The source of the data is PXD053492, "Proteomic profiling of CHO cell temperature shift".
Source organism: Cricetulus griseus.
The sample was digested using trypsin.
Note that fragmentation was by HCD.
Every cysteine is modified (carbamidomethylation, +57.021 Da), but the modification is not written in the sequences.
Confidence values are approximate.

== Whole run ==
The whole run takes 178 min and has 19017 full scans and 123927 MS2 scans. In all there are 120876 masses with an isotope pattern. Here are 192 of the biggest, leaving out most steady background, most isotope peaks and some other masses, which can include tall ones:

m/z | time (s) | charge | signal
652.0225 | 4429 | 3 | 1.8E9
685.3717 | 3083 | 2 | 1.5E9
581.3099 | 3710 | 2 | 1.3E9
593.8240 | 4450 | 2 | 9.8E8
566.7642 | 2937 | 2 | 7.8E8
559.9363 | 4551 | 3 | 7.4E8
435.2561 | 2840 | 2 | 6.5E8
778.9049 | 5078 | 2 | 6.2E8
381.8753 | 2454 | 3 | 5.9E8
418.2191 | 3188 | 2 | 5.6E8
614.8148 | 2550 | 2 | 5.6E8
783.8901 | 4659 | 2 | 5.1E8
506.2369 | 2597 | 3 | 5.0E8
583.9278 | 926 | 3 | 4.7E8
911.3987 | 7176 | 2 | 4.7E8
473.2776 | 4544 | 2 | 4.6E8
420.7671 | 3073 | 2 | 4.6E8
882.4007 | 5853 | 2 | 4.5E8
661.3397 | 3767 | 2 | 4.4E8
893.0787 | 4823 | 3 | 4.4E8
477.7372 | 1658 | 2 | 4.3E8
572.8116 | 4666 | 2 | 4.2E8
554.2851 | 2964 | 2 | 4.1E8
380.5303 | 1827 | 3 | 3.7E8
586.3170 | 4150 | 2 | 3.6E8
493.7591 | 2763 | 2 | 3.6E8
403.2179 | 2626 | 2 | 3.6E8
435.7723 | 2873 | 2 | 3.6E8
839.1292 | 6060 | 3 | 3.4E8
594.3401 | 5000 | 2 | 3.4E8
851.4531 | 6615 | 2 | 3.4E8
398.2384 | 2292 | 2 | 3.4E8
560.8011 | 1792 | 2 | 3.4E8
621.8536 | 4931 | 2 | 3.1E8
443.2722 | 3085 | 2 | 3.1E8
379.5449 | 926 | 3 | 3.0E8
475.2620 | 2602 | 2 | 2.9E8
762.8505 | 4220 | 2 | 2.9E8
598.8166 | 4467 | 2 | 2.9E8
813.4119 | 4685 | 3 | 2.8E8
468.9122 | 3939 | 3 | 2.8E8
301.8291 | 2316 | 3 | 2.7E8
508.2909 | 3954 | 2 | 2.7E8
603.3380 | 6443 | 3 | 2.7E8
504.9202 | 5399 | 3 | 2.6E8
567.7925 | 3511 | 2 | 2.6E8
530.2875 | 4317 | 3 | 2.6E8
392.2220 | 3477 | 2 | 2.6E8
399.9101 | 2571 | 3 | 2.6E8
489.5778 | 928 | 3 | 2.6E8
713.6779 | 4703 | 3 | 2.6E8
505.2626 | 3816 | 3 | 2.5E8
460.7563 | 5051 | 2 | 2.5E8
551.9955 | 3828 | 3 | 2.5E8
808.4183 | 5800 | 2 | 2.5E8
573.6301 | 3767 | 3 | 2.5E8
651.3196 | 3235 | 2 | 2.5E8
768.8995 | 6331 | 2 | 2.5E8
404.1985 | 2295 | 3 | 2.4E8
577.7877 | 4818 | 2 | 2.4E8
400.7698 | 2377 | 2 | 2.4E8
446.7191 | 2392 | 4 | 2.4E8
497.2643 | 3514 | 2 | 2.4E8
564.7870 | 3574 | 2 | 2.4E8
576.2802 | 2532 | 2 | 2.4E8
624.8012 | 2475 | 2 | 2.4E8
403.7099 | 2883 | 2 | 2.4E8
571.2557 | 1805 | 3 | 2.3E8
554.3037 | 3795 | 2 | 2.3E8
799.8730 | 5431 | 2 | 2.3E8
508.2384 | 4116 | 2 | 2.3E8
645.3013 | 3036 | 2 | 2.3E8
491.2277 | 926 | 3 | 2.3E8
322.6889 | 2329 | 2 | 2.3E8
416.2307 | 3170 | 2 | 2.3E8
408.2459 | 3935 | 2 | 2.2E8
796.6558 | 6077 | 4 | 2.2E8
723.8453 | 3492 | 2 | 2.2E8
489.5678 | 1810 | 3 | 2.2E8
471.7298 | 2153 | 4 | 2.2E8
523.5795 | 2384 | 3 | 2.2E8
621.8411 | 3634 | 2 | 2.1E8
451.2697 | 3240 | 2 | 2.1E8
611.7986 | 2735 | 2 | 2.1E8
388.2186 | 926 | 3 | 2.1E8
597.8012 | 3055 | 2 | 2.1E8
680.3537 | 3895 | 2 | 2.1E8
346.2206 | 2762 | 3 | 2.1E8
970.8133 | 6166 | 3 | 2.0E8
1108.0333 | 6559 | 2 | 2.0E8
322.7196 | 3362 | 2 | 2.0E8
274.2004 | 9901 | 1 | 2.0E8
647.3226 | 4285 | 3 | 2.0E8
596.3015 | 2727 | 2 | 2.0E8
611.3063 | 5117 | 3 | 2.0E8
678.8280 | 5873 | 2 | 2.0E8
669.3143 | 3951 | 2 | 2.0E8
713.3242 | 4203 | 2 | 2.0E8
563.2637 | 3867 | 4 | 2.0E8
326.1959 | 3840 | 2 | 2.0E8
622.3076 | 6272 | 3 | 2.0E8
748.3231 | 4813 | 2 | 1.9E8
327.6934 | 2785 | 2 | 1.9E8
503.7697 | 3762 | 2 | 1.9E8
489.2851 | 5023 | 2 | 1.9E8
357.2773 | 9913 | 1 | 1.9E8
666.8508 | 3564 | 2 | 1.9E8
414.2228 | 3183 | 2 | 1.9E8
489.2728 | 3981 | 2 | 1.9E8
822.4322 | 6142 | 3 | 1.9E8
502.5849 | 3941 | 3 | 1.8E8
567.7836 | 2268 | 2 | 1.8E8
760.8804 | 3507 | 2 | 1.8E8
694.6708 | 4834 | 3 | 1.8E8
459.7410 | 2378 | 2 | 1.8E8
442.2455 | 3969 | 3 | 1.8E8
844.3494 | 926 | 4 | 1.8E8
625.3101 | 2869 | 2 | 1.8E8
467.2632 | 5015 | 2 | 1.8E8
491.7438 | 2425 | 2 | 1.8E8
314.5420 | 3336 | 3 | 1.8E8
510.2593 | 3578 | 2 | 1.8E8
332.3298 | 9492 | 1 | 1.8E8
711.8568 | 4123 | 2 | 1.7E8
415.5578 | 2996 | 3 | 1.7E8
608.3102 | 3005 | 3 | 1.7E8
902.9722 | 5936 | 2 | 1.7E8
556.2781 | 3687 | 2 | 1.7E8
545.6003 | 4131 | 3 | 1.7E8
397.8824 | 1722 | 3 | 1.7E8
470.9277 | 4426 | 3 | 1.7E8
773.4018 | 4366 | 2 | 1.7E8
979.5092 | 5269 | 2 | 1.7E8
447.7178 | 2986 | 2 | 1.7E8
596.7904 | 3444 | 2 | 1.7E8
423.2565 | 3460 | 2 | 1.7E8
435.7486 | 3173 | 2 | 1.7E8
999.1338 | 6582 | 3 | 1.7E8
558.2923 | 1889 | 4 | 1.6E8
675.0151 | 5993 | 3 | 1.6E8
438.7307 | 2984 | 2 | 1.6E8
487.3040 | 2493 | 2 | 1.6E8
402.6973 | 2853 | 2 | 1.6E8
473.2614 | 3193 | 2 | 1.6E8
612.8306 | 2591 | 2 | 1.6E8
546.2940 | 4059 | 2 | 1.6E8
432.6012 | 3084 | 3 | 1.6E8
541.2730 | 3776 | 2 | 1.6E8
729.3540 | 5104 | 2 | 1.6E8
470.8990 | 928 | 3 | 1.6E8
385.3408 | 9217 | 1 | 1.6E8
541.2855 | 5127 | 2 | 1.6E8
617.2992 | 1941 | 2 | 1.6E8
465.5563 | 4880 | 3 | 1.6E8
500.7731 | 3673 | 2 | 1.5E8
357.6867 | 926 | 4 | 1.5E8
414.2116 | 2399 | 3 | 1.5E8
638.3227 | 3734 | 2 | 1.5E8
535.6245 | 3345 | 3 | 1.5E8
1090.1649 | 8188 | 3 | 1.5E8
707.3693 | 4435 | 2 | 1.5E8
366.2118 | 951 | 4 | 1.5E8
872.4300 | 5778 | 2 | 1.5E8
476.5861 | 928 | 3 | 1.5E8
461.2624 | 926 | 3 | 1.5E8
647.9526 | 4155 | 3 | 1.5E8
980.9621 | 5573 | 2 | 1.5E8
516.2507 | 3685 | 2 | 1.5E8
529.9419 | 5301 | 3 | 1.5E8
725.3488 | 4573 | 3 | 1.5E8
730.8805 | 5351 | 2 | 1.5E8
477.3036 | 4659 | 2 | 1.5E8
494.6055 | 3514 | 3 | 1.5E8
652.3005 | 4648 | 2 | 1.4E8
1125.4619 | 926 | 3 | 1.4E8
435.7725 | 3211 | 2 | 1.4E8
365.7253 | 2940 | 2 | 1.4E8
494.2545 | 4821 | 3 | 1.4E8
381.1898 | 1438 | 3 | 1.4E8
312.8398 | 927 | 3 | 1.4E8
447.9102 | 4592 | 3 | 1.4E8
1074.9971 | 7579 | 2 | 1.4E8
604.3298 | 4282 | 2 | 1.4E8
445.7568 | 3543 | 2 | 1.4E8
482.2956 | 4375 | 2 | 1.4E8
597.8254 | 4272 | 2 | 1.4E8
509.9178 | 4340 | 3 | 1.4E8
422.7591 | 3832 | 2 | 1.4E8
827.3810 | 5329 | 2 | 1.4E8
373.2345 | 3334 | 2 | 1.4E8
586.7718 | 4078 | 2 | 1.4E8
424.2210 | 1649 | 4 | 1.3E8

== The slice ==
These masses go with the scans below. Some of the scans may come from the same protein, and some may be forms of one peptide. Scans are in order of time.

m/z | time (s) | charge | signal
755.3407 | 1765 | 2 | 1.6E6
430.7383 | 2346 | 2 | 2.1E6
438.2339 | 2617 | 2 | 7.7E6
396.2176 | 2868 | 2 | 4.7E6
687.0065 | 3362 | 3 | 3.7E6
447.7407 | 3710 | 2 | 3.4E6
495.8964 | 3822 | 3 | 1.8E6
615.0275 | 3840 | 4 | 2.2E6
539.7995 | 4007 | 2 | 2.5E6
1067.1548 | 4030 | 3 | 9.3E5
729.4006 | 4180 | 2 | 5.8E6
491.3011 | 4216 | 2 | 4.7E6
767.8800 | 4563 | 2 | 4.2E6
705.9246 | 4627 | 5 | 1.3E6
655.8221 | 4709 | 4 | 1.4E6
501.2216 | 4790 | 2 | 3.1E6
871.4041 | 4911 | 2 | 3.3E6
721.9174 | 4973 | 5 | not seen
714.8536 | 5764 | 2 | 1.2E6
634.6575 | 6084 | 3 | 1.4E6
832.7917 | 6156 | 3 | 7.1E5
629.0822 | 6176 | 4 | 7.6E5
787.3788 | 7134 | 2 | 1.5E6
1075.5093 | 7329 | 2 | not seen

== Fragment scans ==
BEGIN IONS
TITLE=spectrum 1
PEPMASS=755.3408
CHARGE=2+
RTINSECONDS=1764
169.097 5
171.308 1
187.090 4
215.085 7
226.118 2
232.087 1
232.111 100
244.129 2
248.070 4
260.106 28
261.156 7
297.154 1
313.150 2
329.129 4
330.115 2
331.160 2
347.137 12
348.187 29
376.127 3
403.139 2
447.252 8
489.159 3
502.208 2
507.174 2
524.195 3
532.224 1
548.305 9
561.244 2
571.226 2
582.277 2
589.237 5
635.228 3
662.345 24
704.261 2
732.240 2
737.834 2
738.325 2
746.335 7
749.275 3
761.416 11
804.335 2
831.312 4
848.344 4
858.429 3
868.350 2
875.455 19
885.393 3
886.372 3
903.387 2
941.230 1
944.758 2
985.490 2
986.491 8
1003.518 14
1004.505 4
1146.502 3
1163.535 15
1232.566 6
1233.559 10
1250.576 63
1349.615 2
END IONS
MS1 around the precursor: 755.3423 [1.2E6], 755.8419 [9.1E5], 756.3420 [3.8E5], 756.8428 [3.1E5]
Match: CVSCQNVNTVSNK, 99%
Peak assignments: 261.156 = y2 +NK | 348.187 = y3 +S | 447.252 = y4 +V | 548.305 = y5 +T | 662.345 = y6 +N | 761.416 = y7 +V | 875.455 = y8 +N | 1003.518 = y9 +Q | 1163.535 = y10 +C | 582.277 = y10²⁺ | 1250.576 = y11 +S | 260.106 = b2 +CV | 347.137 = b3 +S | 507.174 = b4 +C | 635.228 = b5 +Q | 749.275 = b6 +N | 848.344 = b7 +V | 244.129 = y2-NH3 | 331.160 = y3-NH3 | 858.429 = y8-NH3 | 986.491 = y9-NH3 | 1232.566 = y11-H2O | 1233.559 = y11-NH3 | 329.129 = b3-H2O | 489.159 = b4-H2O | 732.240 = b6-NH3 | 831.312 = b7-NH3 | 232.111 = a2 | 746.335 = p-H2O²⁺ | 248.070 = SC internal | 376.127 = SCQ internal | 403.139 = CQN internal | 502.208 = CQNV internal

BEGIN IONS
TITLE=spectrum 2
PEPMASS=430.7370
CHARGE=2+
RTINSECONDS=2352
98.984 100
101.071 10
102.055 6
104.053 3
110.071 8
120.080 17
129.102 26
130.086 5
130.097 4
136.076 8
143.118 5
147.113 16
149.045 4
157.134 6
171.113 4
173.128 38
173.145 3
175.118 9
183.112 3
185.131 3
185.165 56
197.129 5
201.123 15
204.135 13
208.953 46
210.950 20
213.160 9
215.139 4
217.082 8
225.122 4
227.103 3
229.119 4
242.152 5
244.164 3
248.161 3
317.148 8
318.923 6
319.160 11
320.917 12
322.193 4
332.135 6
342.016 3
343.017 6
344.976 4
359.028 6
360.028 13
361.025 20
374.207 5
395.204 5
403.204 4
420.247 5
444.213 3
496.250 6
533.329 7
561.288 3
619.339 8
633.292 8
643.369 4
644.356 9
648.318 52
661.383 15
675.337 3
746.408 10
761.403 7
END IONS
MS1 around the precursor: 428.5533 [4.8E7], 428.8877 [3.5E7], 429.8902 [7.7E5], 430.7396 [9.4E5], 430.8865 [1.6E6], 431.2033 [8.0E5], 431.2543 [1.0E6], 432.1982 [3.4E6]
Match: KGFYFAK, 60%; alternatively something else, 40%
Peak assignments: 147.113 = y1 +K | 675.337 = y5 | 496.250 = b4 | 129.102 = y1-H2O | 130.086 = y1-NH3 | 201.123 = y2-NH3 | 120.080 = immonium F | 136.076 = immonium Y

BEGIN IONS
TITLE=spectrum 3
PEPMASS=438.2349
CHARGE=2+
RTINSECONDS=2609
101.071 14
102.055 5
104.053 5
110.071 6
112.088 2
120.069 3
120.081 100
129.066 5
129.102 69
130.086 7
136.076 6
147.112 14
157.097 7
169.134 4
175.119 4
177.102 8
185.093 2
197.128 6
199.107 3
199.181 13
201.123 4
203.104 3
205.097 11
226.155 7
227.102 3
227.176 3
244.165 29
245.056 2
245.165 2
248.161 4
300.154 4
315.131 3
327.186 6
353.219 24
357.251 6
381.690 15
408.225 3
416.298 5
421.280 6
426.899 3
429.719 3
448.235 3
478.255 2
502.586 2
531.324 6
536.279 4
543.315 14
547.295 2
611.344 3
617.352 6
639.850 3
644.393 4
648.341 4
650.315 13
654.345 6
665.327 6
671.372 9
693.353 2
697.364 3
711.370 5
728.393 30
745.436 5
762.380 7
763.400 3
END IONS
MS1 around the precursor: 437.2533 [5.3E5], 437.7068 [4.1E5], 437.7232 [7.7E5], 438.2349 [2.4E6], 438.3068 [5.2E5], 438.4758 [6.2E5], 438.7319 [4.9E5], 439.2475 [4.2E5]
Match: FGQGELPK, 99%
Peak assignments: 147.112 = y1 +K | 244.165 = y2 +P | 357.251 = y3 +L | 543.315 = y5 +GE | 671.372 = y6 +Q | 728.393 = y7 +G | 205.097 = b2 +FG | 129.102 = y1-H2O | 130.086 = y1-NH3 | 226.155 = y2-H2O | 654.345 = y6-NH3 | 327.186 = y6-H2O²⁺ | 711.370 = y7-NH3 | 177.102 = a2 | 429.719 = p-NH3²⁺ | 300.154 = GEL internal | 315.131 = QGE internal | 101.071 = immonium Q | 102.055 = immonium E | 120.081 = immonium F

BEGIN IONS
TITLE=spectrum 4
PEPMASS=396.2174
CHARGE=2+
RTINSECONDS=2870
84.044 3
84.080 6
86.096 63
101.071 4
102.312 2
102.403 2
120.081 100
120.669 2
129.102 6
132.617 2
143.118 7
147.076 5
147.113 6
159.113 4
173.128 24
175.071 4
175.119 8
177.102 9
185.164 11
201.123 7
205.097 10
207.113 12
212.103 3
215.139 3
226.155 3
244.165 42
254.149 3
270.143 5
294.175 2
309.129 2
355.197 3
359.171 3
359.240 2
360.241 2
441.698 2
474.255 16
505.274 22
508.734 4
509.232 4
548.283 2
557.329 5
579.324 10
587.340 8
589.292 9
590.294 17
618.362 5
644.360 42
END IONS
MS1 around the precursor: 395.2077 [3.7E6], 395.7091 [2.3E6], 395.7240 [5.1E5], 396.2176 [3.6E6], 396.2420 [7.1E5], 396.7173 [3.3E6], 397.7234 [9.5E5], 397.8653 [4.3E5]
Match: FGITEPK, 95%
Peak assignments: 147.113 = y1 +K | 244.165 = y2 +P | 474.255 = y4 +TE | 587.340 = y5 +I | 294.175 = y5²⁺ | 644.360 = y6 +G | 205.097 = b2 +FG | 129.102 = y1-H2O | 226.155 = y2-H2O | 355.197 = y3-H2O | 177.102 = a2 | 215.139 = IT internal | 84.044 = immonium E-H2O | 84.080 = immonium K-NH3 | 86.096 = immonium L/I | 120.081 = immonium F

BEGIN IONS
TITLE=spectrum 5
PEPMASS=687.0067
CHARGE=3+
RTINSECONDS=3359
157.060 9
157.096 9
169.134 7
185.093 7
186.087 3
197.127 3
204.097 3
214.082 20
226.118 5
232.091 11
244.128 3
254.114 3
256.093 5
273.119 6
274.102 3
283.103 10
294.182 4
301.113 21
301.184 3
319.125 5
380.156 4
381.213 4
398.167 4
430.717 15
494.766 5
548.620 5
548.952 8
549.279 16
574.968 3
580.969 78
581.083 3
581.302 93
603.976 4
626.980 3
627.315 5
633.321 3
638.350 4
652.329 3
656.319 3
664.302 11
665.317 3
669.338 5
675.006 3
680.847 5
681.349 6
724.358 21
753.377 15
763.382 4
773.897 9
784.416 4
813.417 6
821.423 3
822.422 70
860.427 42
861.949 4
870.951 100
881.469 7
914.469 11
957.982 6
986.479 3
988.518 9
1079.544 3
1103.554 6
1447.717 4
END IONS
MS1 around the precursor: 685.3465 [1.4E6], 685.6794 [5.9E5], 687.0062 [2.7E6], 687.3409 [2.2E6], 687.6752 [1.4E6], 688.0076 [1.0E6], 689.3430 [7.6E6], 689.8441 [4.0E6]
Match: SGSSPPVSGTVDKPVDLCTR, 99%
Peak assignments: 549.279 = y4 | 664.302 = y5 +D | 763.382 = y6 +V | 860.427 = y7 +P | 430.717 = y7²⁺ | 988.518 = y8 +K | 494.766 = y8²⁺ | 1103.554 = y9 +D | 652.329 = y11²⁺ +TV | 680.847 = y12²⁺ +G | 1447.717 = y13 +S | 724.358 = y13²⁺ | 773.897 = y14²⁺ +V | 822.422 = y15²⁺ +P | 870.951 = y16²⁺ +P | 914.469 = y17²⁺ +S | 957.982 = y18²⁺ +S | 986.479 = y19²⁺ +G | 232.091 = b3 +SGS | 319.125 = b4 +S | 813.417 = y15-H2O²⁺ | 861.949 = y16-H2O²⁺ | 214.082 = b3-H2O | 301.113 = b4-H2O | 398.167 = b5-H2O | 204.097 = a3 | 157.096 = SP-CO internal | 169.134 = PV-CO internal | 185.093 = SP internal | 197.127 = PV internal | 244.128 = DK internal | 294.182 = PPV internal | 381.213 = SPPV internal | 681.349 = y12²⁺+i

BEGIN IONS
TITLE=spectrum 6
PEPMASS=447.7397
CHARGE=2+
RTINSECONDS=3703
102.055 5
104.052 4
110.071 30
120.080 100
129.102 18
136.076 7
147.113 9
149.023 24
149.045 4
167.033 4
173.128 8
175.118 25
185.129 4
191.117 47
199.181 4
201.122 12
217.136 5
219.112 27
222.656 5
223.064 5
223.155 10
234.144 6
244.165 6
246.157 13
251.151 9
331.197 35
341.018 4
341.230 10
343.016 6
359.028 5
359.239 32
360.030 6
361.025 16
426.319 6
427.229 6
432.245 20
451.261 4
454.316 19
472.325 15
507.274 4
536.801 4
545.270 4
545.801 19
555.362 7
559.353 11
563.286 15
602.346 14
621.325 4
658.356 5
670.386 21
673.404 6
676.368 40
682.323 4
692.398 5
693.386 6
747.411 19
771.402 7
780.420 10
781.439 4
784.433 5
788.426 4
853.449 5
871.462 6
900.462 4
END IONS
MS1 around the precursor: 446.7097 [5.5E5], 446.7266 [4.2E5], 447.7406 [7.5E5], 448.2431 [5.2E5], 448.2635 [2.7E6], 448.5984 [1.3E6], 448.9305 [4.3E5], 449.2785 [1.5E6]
Match: FALMTPSK, 99%
Peak assignments: 147.113 = y1 +K | 234.144 = y2 +S | 331.197 = y3 +P | 432.245 = y4 +T | 563.286 = y5 +M | 676.368 = y6 +L | 747.411 = y7 +A | 219.112 = b2 +FA | 129.102 = y1-H2O | 545.270 = y5-H2O | 658.356 = y6-H2O | 191.117 = a2 | 185.129 = AL internal | 104.052 = immonium M | 120.080 = immonium F
Probably mixed in: RIALTDNSLIAR/3 at m/z 448.26, with 175.118 = y1 | 246.157 = y2 | 341.230 = b3 | 359.239 = y3 | 454.316 = b4 | 472.325 = y4 | 555.362 = b5 | 559.353 = y5 | 670.386 = b6 | 784.433 = b7 | 788.426 = y7 | 871.462 = b8

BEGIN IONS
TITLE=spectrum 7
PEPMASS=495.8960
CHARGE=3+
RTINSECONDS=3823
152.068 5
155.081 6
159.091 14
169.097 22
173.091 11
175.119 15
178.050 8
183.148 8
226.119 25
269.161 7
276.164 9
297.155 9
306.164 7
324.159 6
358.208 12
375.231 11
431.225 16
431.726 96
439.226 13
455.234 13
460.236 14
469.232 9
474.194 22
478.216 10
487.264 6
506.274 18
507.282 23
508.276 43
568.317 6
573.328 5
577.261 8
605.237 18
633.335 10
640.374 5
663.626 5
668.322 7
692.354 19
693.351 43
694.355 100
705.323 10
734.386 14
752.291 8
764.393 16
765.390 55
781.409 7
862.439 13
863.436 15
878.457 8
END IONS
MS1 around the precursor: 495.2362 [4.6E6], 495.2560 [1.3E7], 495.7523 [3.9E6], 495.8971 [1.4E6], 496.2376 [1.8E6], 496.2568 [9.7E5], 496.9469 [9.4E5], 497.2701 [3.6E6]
Match: RSDDMFTFQGPGK, 85%; alternatively something else, 15%
Peak assignments: 358.208 = y4 | 633.335 = y6 +FQ | 734.386 = y7 +T | 474.194 = b4 | 605.237 = b5 +M | 863.436 = y8-H2O
Probably mixed in: AGPAWMVTR/2 at m/z 494.75, with 175.119 = y1 | 226.119 = b3 | 276.164 = y2 | 297.155 = b4 | 506.274 = y4 | 692.354 = y5

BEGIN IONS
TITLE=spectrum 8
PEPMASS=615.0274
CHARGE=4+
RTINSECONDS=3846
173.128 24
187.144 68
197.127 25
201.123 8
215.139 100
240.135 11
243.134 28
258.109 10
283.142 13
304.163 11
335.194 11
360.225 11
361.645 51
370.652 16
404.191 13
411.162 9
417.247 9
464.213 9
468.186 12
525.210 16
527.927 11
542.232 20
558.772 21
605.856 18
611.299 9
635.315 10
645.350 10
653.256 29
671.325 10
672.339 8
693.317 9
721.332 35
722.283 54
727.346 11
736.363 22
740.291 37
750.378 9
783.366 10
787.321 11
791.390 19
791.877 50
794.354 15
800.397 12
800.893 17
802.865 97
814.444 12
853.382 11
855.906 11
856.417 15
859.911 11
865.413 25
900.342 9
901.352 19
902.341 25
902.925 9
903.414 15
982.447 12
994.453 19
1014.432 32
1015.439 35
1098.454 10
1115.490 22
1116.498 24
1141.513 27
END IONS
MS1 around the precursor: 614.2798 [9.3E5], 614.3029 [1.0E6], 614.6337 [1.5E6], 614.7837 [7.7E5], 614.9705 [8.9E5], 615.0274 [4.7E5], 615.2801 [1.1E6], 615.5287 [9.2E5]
Match: HDGTGGQSIYGDKFEDENFNVK, 99%
Peak assignments: 360.225 = y3 +NVK | 750.378 = y6 +ENF | 865.413 = y7 +D | 994.453 = y8 +E | 1141.513 = y9 +F | 635.315 = y10²⁺ +K | 721.332 = y12²⁺ +GD | 802.865 = y13²⁺ +Y | 902.925 = y15²⁺ +SI | 411.162 = b4 | 468.186 = b5 +G | 525.210 = b6 +G | 653.256 = b7 +Q | 740.291 = b8 +S | 370.652 = b8²⁺ | 853.382 = b9 +I | 794.354 = y13-NH3²⁺ | 722.283 = b8-H2O | 361.645 = b8-H2O²⁺ | 464.213 = YGDK internal

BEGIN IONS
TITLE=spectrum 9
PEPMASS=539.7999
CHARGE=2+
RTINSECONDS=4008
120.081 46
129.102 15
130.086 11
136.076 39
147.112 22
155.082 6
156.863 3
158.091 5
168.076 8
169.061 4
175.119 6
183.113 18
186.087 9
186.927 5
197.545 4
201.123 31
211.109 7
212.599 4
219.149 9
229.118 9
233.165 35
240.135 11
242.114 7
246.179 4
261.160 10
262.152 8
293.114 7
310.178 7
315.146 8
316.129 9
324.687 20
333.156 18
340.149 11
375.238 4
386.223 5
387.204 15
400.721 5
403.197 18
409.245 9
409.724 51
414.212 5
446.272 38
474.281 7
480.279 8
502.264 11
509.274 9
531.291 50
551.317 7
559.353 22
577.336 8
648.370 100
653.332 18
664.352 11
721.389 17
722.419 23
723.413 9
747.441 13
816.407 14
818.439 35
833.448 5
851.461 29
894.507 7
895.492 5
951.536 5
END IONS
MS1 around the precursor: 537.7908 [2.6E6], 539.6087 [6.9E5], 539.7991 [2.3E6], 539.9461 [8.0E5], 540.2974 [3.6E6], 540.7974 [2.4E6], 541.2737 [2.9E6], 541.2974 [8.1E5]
Match: LFPGSPAVYK, 99%
Peak assignments: 147.112 = y1 +K | 310.178 = y2 +Y | 409.245 = y3 +V | 480.279 = y4 +A | 577.336 = y5 +P | 721.389 = y7 +GS | 818.439 = y8 +P | 409.724 = y8²⁺ | 261.160 = b2 +LF | 502.264 = b5 +PGS | 129.102 = y1-H2O | 130.086 = y1-NH3 | 400.721 = y8-H2O²⁺ | 233.165 = a2 | 531.291 = p-NH3²⁺ | 242.114 = PGS internal | 509.274 = PGSPAV internal | 120.081 = immonium F | 136.076 = immonium Y

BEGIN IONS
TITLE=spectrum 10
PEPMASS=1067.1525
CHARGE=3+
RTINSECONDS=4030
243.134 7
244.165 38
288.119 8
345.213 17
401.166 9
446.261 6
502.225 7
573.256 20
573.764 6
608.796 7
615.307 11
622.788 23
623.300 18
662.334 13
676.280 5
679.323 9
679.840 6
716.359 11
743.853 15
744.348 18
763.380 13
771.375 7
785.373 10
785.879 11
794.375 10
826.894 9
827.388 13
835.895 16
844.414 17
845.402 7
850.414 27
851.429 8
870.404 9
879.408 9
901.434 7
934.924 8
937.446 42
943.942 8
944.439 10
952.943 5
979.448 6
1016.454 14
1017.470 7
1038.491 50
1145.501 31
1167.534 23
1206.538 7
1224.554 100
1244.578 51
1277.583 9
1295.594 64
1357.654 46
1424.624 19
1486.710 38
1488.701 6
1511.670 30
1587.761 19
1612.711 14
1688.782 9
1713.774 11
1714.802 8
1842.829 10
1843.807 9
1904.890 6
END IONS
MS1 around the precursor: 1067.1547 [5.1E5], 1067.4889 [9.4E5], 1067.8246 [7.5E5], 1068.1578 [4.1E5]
Match: ERTDLTQGDEVIETTSEAGETSSTSETTPK, 99%
Peak assignments: 244.165 = y2 +PK | 345.213 = y3 +T | 446.261 = y4 +T | 662.334 = y6 +SE | 763.380 = y7 +T | 850.414 = y8 +S | 937.446 = y9 +S | 1038.491 = y10 +T | 1167.534 = y11 +E | 1224.554 = y12 +G | 1295.594 = y13 +A | 1424.624 = y14 +E | 1511.670 = y15 +S | 1612.711 = y16 +T | 1713.774 = y17 +T | 1842.829 = y18 +E | 502.225 = b4 | 615.307 = b5 +L | 716.359 = b6 +T | 844.414 = b7 +Q | 901.434 = b8 +G | 1016.454 = b9 +D | 1145.501 = b10 +E | 573.256 = b10²⁺ | 1244.578 = b11 +V | 622.788 = b11²⁺ | 1357.654 = b12 +I | 679.323 = b12²⁺ | 1486.710 = b13 +E | 743.853 = b13²⁺ | 1587.761 = b14 +T | 794.375 = b14²⁺ | 1688.782 = b15 +T | 1904.890 = b17 +SE | 952.943 = b17²⁺ | 1206.538 = y12-H2O | 1277.583 = y13-H2O | 827.388 = b7-NH3 | 785.373 = b14-H2O²⁺ | 835.895 = b15-H2O²⁺ | 879.408 = b16-H2O²⁺ | 943.942 = b17-H2O²⁺ | 979.448 = b18-H2O²⁺ | 243.134 = IE internal | 288.119 = SEA internal | 401.166 = GDEV internal | 785.879 = b14-H2O²⁺+i | 944.439 = b17-H2O²⁺+i

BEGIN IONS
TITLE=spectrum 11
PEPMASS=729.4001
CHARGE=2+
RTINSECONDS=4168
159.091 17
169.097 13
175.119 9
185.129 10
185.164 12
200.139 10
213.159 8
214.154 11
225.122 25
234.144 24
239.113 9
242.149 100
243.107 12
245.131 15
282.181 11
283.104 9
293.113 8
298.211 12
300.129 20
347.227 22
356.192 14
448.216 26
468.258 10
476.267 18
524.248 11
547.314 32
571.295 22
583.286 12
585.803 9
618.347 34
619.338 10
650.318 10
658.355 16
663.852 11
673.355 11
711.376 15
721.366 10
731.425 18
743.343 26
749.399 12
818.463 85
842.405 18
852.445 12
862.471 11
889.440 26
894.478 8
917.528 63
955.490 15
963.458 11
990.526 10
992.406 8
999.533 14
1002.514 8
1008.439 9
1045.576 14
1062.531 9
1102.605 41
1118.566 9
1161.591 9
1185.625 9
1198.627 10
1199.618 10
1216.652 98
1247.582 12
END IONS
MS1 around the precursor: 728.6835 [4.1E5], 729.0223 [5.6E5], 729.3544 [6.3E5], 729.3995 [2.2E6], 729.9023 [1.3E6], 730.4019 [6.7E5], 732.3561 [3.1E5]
Match: LQNGQVSLAAELSK, 99%
Peak assignments: 234.144 = y2 +SK | 347.227 = y3 +L | 476.267 = y4 +E | 547.314 = y5 +A | 618.347 = y6 +A | 731.425 = y7 +L | 818.463 = y8 +S | 917.528 = y9 +V | 1045.576 = y10 +Q | 1102.605 = y11 +G | 1216.652 = y12 +N | 242.149 = b2 +LQ | 356.192 = b3 +N | 1198.627 = y12-H2O | 1199.618 = y12-NH3 | 663.852 = y13-H2O²⁺ | 225.122 = b2-NH3 | 524.248 = b5-NH3 | 214.154 = a2 | 185.129 = LA internal | 243.107 = QN internal | 300.129 = QNG internal
Probably mixed in: IVEYLVGDGPQNR/2 at m/z 730.38, with 175.119 = y1 | 213.159 = b2 | 571.295 = y5 | 743.343 = y7 | 842.405 = y8 | 955.490 = y9

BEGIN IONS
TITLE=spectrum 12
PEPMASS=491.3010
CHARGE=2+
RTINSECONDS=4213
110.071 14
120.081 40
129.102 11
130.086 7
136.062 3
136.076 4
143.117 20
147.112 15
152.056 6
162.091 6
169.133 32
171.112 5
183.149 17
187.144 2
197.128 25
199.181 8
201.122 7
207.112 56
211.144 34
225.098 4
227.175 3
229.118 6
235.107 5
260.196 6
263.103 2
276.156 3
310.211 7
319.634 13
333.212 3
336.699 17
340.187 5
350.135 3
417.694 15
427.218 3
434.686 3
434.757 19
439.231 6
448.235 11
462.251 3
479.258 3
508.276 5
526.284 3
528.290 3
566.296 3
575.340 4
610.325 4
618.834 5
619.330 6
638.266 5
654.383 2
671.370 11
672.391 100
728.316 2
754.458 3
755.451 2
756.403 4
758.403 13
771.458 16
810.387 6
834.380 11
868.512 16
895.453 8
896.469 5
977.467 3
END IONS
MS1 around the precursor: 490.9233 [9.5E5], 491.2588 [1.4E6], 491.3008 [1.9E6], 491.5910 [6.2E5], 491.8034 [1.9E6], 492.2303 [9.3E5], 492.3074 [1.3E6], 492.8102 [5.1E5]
Match: LPVPLESVK, 99%
Peak assignments: 147.112 = y1 +K | 333.212 = y3 +SV | 462.251 = y4 +E | 575.340 = y5 +L | 672.391 = y6 +P | 336.699 = y6²⁺ | 771.458 = y7 +V | 868.512 = y8 +P | 434.757 = y8²⁺ | 211.144 = b2 +LP | 310.211 = b3 +V | 129.102 = y1-H2O | 130.086 = y1-NH3 | 654.383 = y6-H2O | 183.149 = a2 | 340.187 = PLE internal | 427.218 = PLES internal | 526.284 = PLESV internal

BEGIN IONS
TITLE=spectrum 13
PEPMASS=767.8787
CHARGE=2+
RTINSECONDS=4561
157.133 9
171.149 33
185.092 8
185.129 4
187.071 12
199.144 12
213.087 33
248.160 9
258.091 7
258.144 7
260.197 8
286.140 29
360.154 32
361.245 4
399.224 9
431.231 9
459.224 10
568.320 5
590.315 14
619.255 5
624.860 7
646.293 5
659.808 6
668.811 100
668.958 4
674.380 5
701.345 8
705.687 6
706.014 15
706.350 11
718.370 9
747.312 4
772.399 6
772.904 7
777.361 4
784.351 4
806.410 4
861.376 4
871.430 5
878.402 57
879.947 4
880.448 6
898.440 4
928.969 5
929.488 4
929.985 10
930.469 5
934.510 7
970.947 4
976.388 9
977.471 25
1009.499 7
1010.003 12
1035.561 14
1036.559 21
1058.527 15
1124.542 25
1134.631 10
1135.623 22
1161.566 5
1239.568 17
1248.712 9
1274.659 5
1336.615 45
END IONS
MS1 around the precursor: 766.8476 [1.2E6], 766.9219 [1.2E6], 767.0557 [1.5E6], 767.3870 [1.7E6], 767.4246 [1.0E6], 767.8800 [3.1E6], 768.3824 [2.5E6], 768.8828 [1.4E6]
Match: VVPDFVCQGGDITK, 99%
Peak assignments: 248.160 = y2 +TK | 361.245 = y3 +I | 590.315 = y6 +GGD | 718.370 = y7 +Q | 878.402 = y8 +C | 977.471 = y9 +V | 1124.542 = y10 +F | 1239.568 = y11 +D | 1336.615 = y12 +P | 668.811 = y12²⁺ | 199.144 = b2 +VV | 701.345 = y7-NH3 | 861.376 = y8-NH3 | 659.808 = y12-H2O²⁺ | 171.149 = a2 | 185.092 = PD-CO internal | 213.087 = PD internal | 286.140 = GDI internal | 360.154 = PDF internal | 459.224 = VPDF internal | 619.255 = PDFVC internal | 747.312 = PDFVCQ internal

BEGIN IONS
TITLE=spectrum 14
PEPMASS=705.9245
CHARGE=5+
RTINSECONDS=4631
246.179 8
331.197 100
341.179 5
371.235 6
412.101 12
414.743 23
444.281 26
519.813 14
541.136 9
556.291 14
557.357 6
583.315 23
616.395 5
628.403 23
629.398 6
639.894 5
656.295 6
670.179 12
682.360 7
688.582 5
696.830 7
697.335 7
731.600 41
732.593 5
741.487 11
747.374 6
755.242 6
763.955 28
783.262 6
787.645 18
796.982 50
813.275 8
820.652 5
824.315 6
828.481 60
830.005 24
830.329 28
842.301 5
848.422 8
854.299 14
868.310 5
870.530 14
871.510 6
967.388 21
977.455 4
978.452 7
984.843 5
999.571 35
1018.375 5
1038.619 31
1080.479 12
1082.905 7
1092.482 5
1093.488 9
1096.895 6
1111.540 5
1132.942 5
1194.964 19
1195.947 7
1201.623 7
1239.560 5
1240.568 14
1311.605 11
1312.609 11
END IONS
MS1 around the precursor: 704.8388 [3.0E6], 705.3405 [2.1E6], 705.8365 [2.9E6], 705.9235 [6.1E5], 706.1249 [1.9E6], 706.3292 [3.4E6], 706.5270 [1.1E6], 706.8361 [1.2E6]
Match: SHETDGGSAHGDEDDDGPHFEPVVPLPDKIEVK, 90%
Peak assignments: 246.179 = y2 +VK | 616.395 = y5 +KIE | 828.481 = y7 +PD | 414.743 = y7²⁺ | 1038.619 = y9 +PL | 519.813 = y9²⁺ | 813.275 = b16²⁺ | 688.582 = b20³⁺ | 1096.895 = b21²⁺ +E | 731.600 = b21³⁺ | 763.955 = b22³⁺ +P | 1194.964 = b23²⁺ +V | 796.982 = b23³⁺ | 830.005 = b24³⁺ +V | 824.315 = b9-H2O | 341.179 = PDK internal

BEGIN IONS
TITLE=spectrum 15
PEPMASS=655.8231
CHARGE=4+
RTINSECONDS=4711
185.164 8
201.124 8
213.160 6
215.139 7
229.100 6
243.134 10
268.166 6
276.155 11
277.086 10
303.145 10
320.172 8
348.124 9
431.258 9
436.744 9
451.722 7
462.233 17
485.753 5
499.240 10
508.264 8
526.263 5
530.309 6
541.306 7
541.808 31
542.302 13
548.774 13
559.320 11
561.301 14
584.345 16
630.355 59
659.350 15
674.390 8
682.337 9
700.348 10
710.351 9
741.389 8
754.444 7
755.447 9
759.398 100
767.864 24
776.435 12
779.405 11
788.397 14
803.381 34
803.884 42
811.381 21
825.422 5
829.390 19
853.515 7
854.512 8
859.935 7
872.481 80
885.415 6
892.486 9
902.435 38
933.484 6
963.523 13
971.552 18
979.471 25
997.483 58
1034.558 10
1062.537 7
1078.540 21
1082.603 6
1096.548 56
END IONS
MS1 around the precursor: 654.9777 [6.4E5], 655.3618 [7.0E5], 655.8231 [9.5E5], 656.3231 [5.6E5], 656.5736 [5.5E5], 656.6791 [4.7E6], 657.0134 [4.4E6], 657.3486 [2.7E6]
Match: YRPLEENLADNDKECVIVWEK, 99%
Peak assignments: 276.155 = y2 +EK | 462.233 = y3 +W | 561.301 = y4 +V | 674.390 = y5 +I | 933.484 = y7 +CV | 1062.537 = y8 +E | 710.351 = y11²⁺ +NDK | 767.864 = y12²⁺ +D | 803.381 = y13²⁺ +A | 320.172 = b2 +YR | 530.309 = b4 +PL | 659.350 = b5 +E | 788.397 = b6 +E | 902.435 = b7 +N | 451.722 = b7²⁺ | 508.264 = b8²⁺ +L | 755.447 = y6-H2O | 303.145 = b2-NH3 | 885.415 = b7-NH3 | 803.884 = y13²⁺+i
Probably mixed in: EDLDKVEPAVIEAQNAVK/3 at m/z 656.68, with 431.258 = y4 | 559.320 = y5 | 630.355 = y6 | 700.348 = b6 | 759.398 = y7 | 829.390 = b7 | 872.481 = y8 | 971.552 = y9 | 997.483 = b9 | 1096.548 = b10

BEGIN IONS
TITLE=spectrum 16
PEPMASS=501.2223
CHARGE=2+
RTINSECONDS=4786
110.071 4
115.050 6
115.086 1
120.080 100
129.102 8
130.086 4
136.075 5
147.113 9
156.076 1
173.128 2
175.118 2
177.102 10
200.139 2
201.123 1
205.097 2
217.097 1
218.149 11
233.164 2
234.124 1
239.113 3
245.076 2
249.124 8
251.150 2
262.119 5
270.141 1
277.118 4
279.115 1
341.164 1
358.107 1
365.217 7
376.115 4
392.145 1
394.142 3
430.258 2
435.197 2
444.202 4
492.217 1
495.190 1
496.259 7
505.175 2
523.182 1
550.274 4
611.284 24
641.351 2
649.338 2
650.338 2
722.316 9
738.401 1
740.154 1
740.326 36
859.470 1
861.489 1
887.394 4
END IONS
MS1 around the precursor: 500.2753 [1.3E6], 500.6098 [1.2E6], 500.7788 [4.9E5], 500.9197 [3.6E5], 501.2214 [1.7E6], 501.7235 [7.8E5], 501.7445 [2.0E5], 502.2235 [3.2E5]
Match: GGFEDMFAK, 99%
Peak assignments: 147.113 = y1 +K | 218.149 = y2 +A | 365.217 = y3 +F | 496.259 = y4 +M | 611.284 = y5 +D | 740.326 = y6 +E | 887.394 = y7 +F | 444.202 = y7²⁺ | 115.050 = b2 +GG | 262.119 = b3 +F | 129.102 = y1-H2O | 130.086 = y1-NH3 | 200.139 = y2-H2O | 201.123 = y2-NH3 | 722.316 = y6-H2O | 435.197 = y7-H2O²⁺ | 234.124 = a3 | 492.217 = p-H2O²⁺ | 177.102 = GF-CO internal | 205.097 = GF internal | 245.076 = ED internal | 249.124 = FE-CO internal | 277.118 = FE internal | 279.115 = MF internal | 358.107 = EDM-H2O internal | 376.115 = EDM internal | 392.145 = FED internal | 394.142 = DMF internal | 523.182 = FEDM internal | 120.080 = immonium F

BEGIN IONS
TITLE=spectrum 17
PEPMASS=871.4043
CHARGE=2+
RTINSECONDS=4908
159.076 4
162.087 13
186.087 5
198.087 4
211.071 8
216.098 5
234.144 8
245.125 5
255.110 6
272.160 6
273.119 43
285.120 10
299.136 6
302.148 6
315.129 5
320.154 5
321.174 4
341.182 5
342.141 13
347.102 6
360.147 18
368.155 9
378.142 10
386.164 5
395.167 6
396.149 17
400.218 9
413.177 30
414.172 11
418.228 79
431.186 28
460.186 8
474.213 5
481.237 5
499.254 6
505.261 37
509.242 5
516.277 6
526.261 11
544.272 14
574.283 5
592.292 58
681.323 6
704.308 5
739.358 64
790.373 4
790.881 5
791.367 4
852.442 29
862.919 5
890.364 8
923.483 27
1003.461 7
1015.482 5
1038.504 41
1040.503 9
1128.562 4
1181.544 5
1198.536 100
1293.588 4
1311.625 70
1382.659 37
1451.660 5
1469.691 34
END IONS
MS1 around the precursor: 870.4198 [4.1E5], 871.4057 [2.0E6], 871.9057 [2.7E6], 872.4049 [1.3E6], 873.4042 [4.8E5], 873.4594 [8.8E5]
Match: SGQSALCDALFSSPSSK, 99%
Peak assignments: 234.144 = y2 +SK | 321.174 = y3 +S | 418.228 = y4 +P | 505.261 = y5 +S | 592.292 = y6 +S | 739.358 = y7 +F | 852.442 = y8 +L | 923.483 = y9 +A | 1038.504 = y10 +D | 1198.536 = y11 +C | 1311.625 = y12 +L | 1382.659 = y13 +A | 1469.691 = y14 +S | 273.119 = b3 +SGQ | 360.147 = b4 +S | 431.186 = b5 +A | 544.272 = b6 +L | 704.308 = b7 +C | 890.364 = b9 +DA | 400.218 = y4-H2O | 574.283 = y6-H2O | 790.373 = y15-H2O²⁺ | 255.110 = b3-H2O | 342.141 = b4-H2O | 413.177 = b5-H2O | 526.261 = b6-H2O | 245.125 = a3 | 516.277 = a6 | 159.076 = SA internal | 186.087 = GQ internal | 198.087 = QS-H2O internal | 216.098 = QS internal | 272.160 = SAL internal | 347.102 = CDA internal | 460.186 = ALCD internal | 790.881 = y15-H2O²⁺+i

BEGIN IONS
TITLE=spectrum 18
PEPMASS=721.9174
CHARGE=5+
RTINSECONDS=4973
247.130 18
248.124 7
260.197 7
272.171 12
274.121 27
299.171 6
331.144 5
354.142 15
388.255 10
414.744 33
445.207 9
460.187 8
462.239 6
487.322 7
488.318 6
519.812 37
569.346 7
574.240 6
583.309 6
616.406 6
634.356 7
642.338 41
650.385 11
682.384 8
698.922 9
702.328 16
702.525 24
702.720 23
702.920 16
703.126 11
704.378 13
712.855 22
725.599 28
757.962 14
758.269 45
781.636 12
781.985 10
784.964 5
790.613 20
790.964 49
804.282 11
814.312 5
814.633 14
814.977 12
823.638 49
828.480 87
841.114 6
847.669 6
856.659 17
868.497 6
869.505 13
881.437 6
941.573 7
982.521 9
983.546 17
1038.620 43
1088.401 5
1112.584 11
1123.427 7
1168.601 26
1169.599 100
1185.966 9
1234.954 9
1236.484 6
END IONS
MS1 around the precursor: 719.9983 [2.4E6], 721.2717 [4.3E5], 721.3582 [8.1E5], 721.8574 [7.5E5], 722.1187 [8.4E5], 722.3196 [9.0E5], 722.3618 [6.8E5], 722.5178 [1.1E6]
Match: SHETDGGS[+79.9663]AHGDEDDDGPHFEPVVPLPDKIEVK, 40%; alternatively S[+79.9663]HETDGGSAHGDEDDDGPHFEPVVPLPDKIEVK, 25%; alternatively SHET[+79.9663]DGGSAHGDEDDDGPHFEPVVPLPDKIEVK, 15%; alternatively something else, 20%
The fragments leave the site open.
Peak assignments (top candidate): 616.406 = y5 | 828.480 = y7 +PD | 414.744 = y7²⁺ | 941.573 = y8 +L | 1038.620 = y9 +P | 519.812 = y9²⁺ | 569.346 = y10²⁺ +V | 634.356 = y17³⁺ | 354.142 = b3 +SHE | 758.269 = b21³⁺ | 790.613 = b22³⁺ +P | 1234.954 = b23²⁺ +V | 823.638 = b23³⁺ | 856.659 = b24³⁺ +V | 804.282 = b16-H3PO4²⁺ | 1185.966 = b23-H3PO4²⁺ | 702.328 = p-H3PO4⁵⁺ | 583.309 = PDKIE internal | 702.525 = p-H3PO4⁵⁺+i | 702.720 = p-H3PO4⁵⁺+2i | 702.920 = p-H3PO4⁵⁺+3i

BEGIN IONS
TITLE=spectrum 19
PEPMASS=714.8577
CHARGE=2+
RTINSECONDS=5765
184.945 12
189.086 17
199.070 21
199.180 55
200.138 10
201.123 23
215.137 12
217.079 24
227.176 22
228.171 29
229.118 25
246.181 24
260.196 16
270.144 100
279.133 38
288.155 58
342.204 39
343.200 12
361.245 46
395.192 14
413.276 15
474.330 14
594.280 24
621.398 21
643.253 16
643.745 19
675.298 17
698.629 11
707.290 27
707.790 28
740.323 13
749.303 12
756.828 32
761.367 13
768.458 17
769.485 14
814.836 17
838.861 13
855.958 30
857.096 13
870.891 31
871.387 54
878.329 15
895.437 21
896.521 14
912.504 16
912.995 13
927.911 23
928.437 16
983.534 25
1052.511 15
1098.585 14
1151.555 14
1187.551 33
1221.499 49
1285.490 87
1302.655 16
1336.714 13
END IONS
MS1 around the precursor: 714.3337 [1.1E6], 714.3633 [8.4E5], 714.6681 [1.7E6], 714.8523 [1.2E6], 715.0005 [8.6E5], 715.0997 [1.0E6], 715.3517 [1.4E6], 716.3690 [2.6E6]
Match: DTNN[+0.9840]SQFFITLK, 60%; alternatively DTNNSQFFITLK selected as M+1, 20%; alternatively DTN[+0.9840]NSQFFITLK, 5%
The extra dalton could be deamidation or an isotope peak.
Peak assignments (top candidate): 260.196 = y2 +LK | 361.245 = y3 +T | 474.330 = y4 +I | 621.398 = y5 +F | 768.458 = y6 +F | 896.521 = y7 +Q | 1098.585 = y9 +N[+0.9840]S | 217.079 = b2 +DT | 199.070 = b2-H2O | 189.086 = a2

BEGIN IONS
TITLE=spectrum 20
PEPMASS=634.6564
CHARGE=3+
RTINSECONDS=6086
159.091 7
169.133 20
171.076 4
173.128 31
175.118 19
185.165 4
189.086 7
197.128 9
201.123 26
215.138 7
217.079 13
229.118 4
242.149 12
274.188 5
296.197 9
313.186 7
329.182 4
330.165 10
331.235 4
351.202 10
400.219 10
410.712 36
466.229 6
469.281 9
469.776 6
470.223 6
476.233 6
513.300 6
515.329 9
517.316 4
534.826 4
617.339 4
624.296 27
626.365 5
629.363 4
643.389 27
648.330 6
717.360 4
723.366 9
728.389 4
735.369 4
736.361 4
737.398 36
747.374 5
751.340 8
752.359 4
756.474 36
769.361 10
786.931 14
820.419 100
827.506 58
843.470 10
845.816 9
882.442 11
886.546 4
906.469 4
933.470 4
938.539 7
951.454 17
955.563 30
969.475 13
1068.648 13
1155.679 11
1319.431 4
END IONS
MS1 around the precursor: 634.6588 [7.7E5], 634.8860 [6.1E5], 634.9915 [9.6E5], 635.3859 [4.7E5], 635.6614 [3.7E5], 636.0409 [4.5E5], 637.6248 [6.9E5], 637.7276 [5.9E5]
Match: SIKDGFSFSIPVSADGFK, 99%
Peak assignments: 351.202 = y3 +GFK | 466.229 = y4 +D | 624.296 = y6 +SA | 723.366 = y7 +V | 820.419 = y8 +P | 410.712 = y8²⁺ | 201.123 = b2 +SI | 648.330 = b6 | 735.369 = b7 +S | 882.442 = b8 +F | 969.475 = b9 +S | 717.360 = b7-H2O | 951.454 = b9-H2O | 476.233 = b9-H2O²⁺ | 173.128 = a2 | 470.223 = PVSAD internal
Probably mixed in: ISLQAIQQLVR/2 at m/z 634.89, with 175.118 = y1 | 274.188 = y2 | 513.300 = b5 | 515.329 = y4 | 643.389 = y5 | 756.474 = y6 | 827.506 = y7 | 955.563 = y8 | 1068.648 = y9 | 1155.679 = y10

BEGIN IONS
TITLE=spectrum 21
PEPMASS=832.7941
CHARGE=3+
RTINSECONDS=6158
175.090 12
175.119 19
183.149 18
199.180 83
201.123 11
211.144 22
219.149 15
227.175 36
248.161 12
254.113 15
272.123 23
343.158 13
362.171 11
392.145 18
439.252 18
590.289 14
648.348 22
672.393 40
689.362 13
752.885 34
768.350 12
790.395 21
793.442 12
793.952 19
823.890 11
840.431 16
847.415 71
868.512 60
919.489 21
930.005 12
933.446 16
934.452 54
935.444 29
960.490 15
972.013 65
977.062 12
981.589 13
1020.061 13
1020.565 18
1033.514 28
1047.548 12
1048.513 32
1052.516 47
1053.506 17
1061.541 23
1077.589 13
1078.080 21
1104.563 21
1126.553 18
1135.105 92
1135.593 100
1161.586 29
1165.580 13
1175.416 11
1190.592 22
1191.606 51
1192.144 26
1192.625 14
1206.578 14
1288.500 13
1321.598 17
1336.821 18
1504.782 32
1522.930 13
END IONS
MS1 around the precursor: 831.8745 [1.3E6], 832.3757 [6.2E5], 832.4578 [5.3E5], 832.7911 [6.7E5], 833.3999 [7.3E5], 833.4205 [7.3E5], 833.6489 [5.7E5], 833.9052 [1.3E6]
Match: ILDDSDSNISVVQKLPVPLESVK selected as M+1, 60%; alternatively ILDDSDSN[+0.9840]ISVVQKLPVPLESVK, 30%
The extra dalton could be deamidation or an isotope peak.
Peak assignments (top candidate): 672.393 = y6 | 868.512 = y8 +PV | 981.589 = y9 +L | 1336.821 = y12 +VQK | 1522.930 = y14 +SV | 1020.061 = y19²⁺ | 1077.589 = y20²⁺ +D | 1135.105 = y21²⁺ +D | 227.175 = b2 +IL | 199.180 = a2 | 439.252 = VPLE internal | 1020.565 = y19²⁺+i

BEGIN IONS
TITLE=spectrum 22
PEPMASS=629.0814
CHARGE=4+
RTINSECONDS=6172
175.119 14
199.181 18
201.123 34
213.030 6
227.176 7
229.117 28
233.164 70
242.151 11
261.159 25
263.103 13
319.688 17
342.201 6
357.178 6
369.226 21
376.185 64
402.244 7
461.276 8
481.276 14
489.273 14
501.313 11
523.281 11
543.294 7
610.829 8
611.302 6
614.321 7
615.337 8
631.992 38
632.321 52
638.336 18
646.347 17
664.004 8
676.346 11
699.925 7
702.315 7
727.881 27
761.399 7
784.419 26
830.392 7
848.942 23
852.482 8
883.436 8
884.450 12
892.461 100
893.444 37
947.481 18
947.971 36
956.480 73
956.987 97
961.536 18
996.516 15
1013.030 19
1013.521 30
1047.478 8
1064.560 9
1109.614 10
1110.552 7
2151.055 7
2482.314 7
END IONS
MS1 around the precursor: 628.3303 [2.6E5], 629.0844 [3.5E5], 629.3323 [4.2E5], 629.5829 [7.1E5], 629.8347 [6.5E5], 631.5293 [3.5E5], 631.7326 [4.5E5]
Match: LFDLIQSELYARPDDVHVNIR, 99%
Peak assignments: 175.119 = y1 +R | 402.244 = y3 +NI | 501.313 = y4 +V | 319.688 = y5²⁺ +H | 369.226 = y6²⁺ +V | 852.482 = y7 +D | 1064.560 = y9 +PD | 610.829 = y10²⁺ +R | 646.347 = y11²⁺ +A | 727.881 = y12²⁺ +Y | 784.419 = y13²⁺ +L | 523.281 = y13³⁺ | 848.942 = y14²⁺ +E | 892.461 = y15²⁺ +S | 956.480 = y16²⁺ +Q | 1013.030 = y17²⁺ +I | 261.159 = b2 +LF | 376.185 = b3 +D | 489.273 = b4 +L | 947.481 = y16-H2O²⁺ | 947.971 = y16-NH3²⁺ | 233.164 = a2 | 461.276 = a4 | 199.181 = LI-CO internal | 201.123 = DL-CO internal | 227.176 = LI internal | 229.117 = DL internal | 242.151 = IQ internal | 263.103 = FD internal | 342.201 = DLI internal | 956.987 = y16²⁺+i

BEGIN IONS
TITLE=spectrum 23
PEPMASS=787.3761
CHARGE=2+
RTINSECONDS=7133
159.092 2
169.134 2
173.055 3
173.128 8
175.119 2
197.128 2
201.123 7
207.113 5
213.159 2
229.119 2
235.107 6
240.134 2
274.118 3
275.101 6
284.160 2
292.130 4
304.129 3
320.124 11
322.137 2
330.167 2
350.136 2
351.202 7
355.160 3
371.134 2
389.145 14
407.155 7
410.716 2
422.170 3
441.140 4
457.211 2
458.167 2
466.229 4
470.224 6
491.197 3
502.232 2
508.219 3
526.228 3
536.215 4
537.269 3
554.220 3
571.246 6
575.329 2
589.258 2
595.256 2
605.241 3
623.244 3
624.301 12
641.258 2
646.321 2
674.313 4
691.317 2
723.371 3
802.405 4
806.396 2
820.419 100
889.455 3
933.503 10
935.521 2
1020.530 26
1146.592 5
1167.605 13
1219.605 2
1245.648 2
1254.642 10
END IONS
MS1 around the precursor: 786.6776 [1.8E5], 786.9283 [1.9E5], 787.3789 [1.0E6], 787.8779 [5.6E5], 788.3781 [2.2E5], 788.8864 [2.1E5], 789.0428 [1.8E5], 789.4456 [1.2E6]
Relative to scan 20, the neutral mass is about 328.21 Da lighter. The peaks in common include scan 20's y3, y4, y6, y7, y8 and y8²⁺. Moved by the same mass: scan 20's b6 to 320.124 (b3 here), b7 to 407.155 (b4 here), b8 to 554.220 (b5 here), b9 to 641.258 (b6 here).
Match: DGFSFSIPVSADGFK, 99%
Peak assignments: 351.202 = y3 +GFK | 466.229 = y4 +D | 537.269 = y5 +A | 624.301 = y6 +S | 723.371 = y7 +V | 820.419 = y8 +P | 410.716 = y8²⁺ | 933.503 = y9 +I | 1020.530 = y10 +S | 1167.605 = y11 +F | 1254.642 = y12 +S | 173.055 = b2 +DG | 320.124 = b3 +F | 407.155 = b4 +S | 554.220 = b5 +F | 641.258 = b6 +S | 802.405 = y8-H2O | 389.145 = b4-H2O | 536.215 = b5-H2O | 623.244 = b6-H2O | 292.130 = a3 | 526.228 = a5 | 169.134 = PV-CO internal | 173.128 = SI-CO internal | 197.128 = PV internal | 201.123 = SI internal | 207.113 = FS-CO internal | 235.107 = FS internal | 284.160 = PVS internal | 304.129 = SFS-H2O internal | 322.137 = SFS internal | 470.224 = PVSAD internal

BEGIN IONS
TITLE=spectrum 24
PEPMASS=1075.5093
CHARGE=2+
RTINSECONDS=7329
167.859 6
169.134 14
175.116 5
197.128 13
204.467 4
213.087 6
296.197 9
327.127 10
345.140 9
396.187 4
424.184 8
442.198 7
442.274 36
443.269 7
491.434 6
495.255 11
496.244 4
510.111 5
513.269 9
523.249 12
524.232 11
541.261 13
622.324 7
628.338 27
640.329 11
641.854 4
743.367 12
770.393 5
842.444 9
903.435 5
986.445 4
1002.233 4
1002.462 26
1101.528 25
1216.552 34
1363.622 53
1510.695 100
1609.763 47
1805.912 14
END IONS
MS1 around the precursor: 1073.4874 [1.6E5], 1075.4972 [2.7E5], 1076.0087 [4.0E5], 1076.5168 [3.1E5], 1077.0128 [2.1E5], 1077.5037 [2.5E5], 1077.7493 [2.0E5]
Match: ETNPVVFFDVCVDGEPLGR, 99%
Peak assignments: 175.116 = y1 +R | 442.274 = y4 +PLG | 628.338 = y6 +GE | 743.367 = y7 +D | 842.444 = y8 +V | 1002.462 = y9 +C | 1101.528 = y10 +V | 1216.552 = y11 +D | 1363.622 = y12 +F | 1510.695 = y13 +F | 1609.763 = y14 +V | 1805.912 = y16 +PV | 903.435 = y16²⁺ | 345.140 = b3 +ETN | 442.198 = b4 +P | 541.261 = b5 +V | 640.329 = b6 +V | 213.087 = b2-H2O | 327.127 = b3-H2O | 424.184 = b4-H2O | 523.249 = b5-H2O | 524.232 = b5-NH3 | 622.324 = b6-H2O | 513.269 = a5 | 169.134 = PV-CO internal | 197.128 = PV internal | 296.197 = PVV internal

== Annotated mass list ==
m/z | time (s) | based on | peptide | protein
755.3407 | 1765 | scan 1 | CVSCQNVNTVSNK | Ranbp2
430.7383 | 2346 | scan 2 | KGFYFAK (uncertain) | Ranbp2, if the peptide is right
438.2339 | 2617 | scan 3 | FGQGELPK | Ranbp2
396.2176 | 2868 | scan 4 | FGITEPK | Ranbp2
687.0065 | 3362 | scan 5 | SGSSPPVSGTVDKPVDLCTR | Ranbp2
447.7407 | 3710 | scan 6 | FALMTPSK | Ranbp2
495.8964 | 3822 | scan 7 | RSDDMFTFQGPGK | Ranbp2
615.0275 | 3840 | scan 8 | HDGTGGQSIYGDKFEDENFNVK | Ranbp2
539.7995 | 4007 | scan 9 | LFPGSPAVYK | Ranbp2
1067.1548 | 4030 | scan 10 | ERTDLTQGDEVIETTSEAGETSSTSETTPK | Ranbp2
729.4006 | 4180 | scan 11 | LQNGQVSLAAELSK | Ranbp2
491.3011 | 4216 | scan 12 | LPVPLESVK | Ranbp2
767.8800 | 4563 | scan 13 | VVPDFVCQGGDITK | Ranbp2
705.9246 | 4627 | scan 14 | SHETDGGSAHGDEDDDGPHFEPVVPLPDKIEVK | Ranbp2
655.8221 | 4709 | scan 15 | YRPLEENLADNDKECVIVWEK | Ranbp2
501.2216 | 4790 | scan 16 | GGFEDMFAK | Ranbp2
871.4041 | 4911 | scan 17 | SGQSALCDALFSSPSSK | Ranbp2
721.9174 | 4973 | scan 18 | SHETDGGS[+79.9663]AHGDEDDDGPHFEPVVPLPDKIEVK (only a guess) | Ranbp2, if the peptide is right
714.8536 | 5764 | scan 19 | DTNN[+0.9840]SQFFITLK (uncertain) | Ranbp2
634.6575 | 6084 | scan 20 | SIKDGFSFSIPVSADGFK | Ranbp2
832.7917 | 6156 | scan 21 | ILDDSDSNISVVQKLPVPLESVK selected as M+1 (uncertain) | Ranbp2
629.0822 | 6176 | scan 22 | LFDLIQSELYARPDDVHVNIR | Ranbp2
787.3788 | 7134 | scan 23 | DGFSFSIPVSADGFK | Ranbp2
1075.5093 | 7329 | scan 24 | ETNPVVFFDVCVDGEPLGR | Ranbp2

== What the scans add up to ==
- Scans 1, 3, 4, 5, 6, 7, 8, 9, 10, 11, 12, 13, 14, 15, 16, 17, 19, 20, 21, 22, 23 and 24: 22 peptides of E3 SUMO-protein ligase RanBP2 (Ranbp2, A0A8C2QC64). These scans cover residues 124-133, 150-170, 380-396, 721-743, 1125-1137, 1151-1183, 1370-1382, 1407-1414, 1457-1464, 1530-1538, 1729-1735, 1760-1777, 2356-2385, 2572-2592, 2678-2697, 2917-2949, 2986-3021 and 3036-3047 of its 3094 residues. Scans 2 and 18 may belong here too.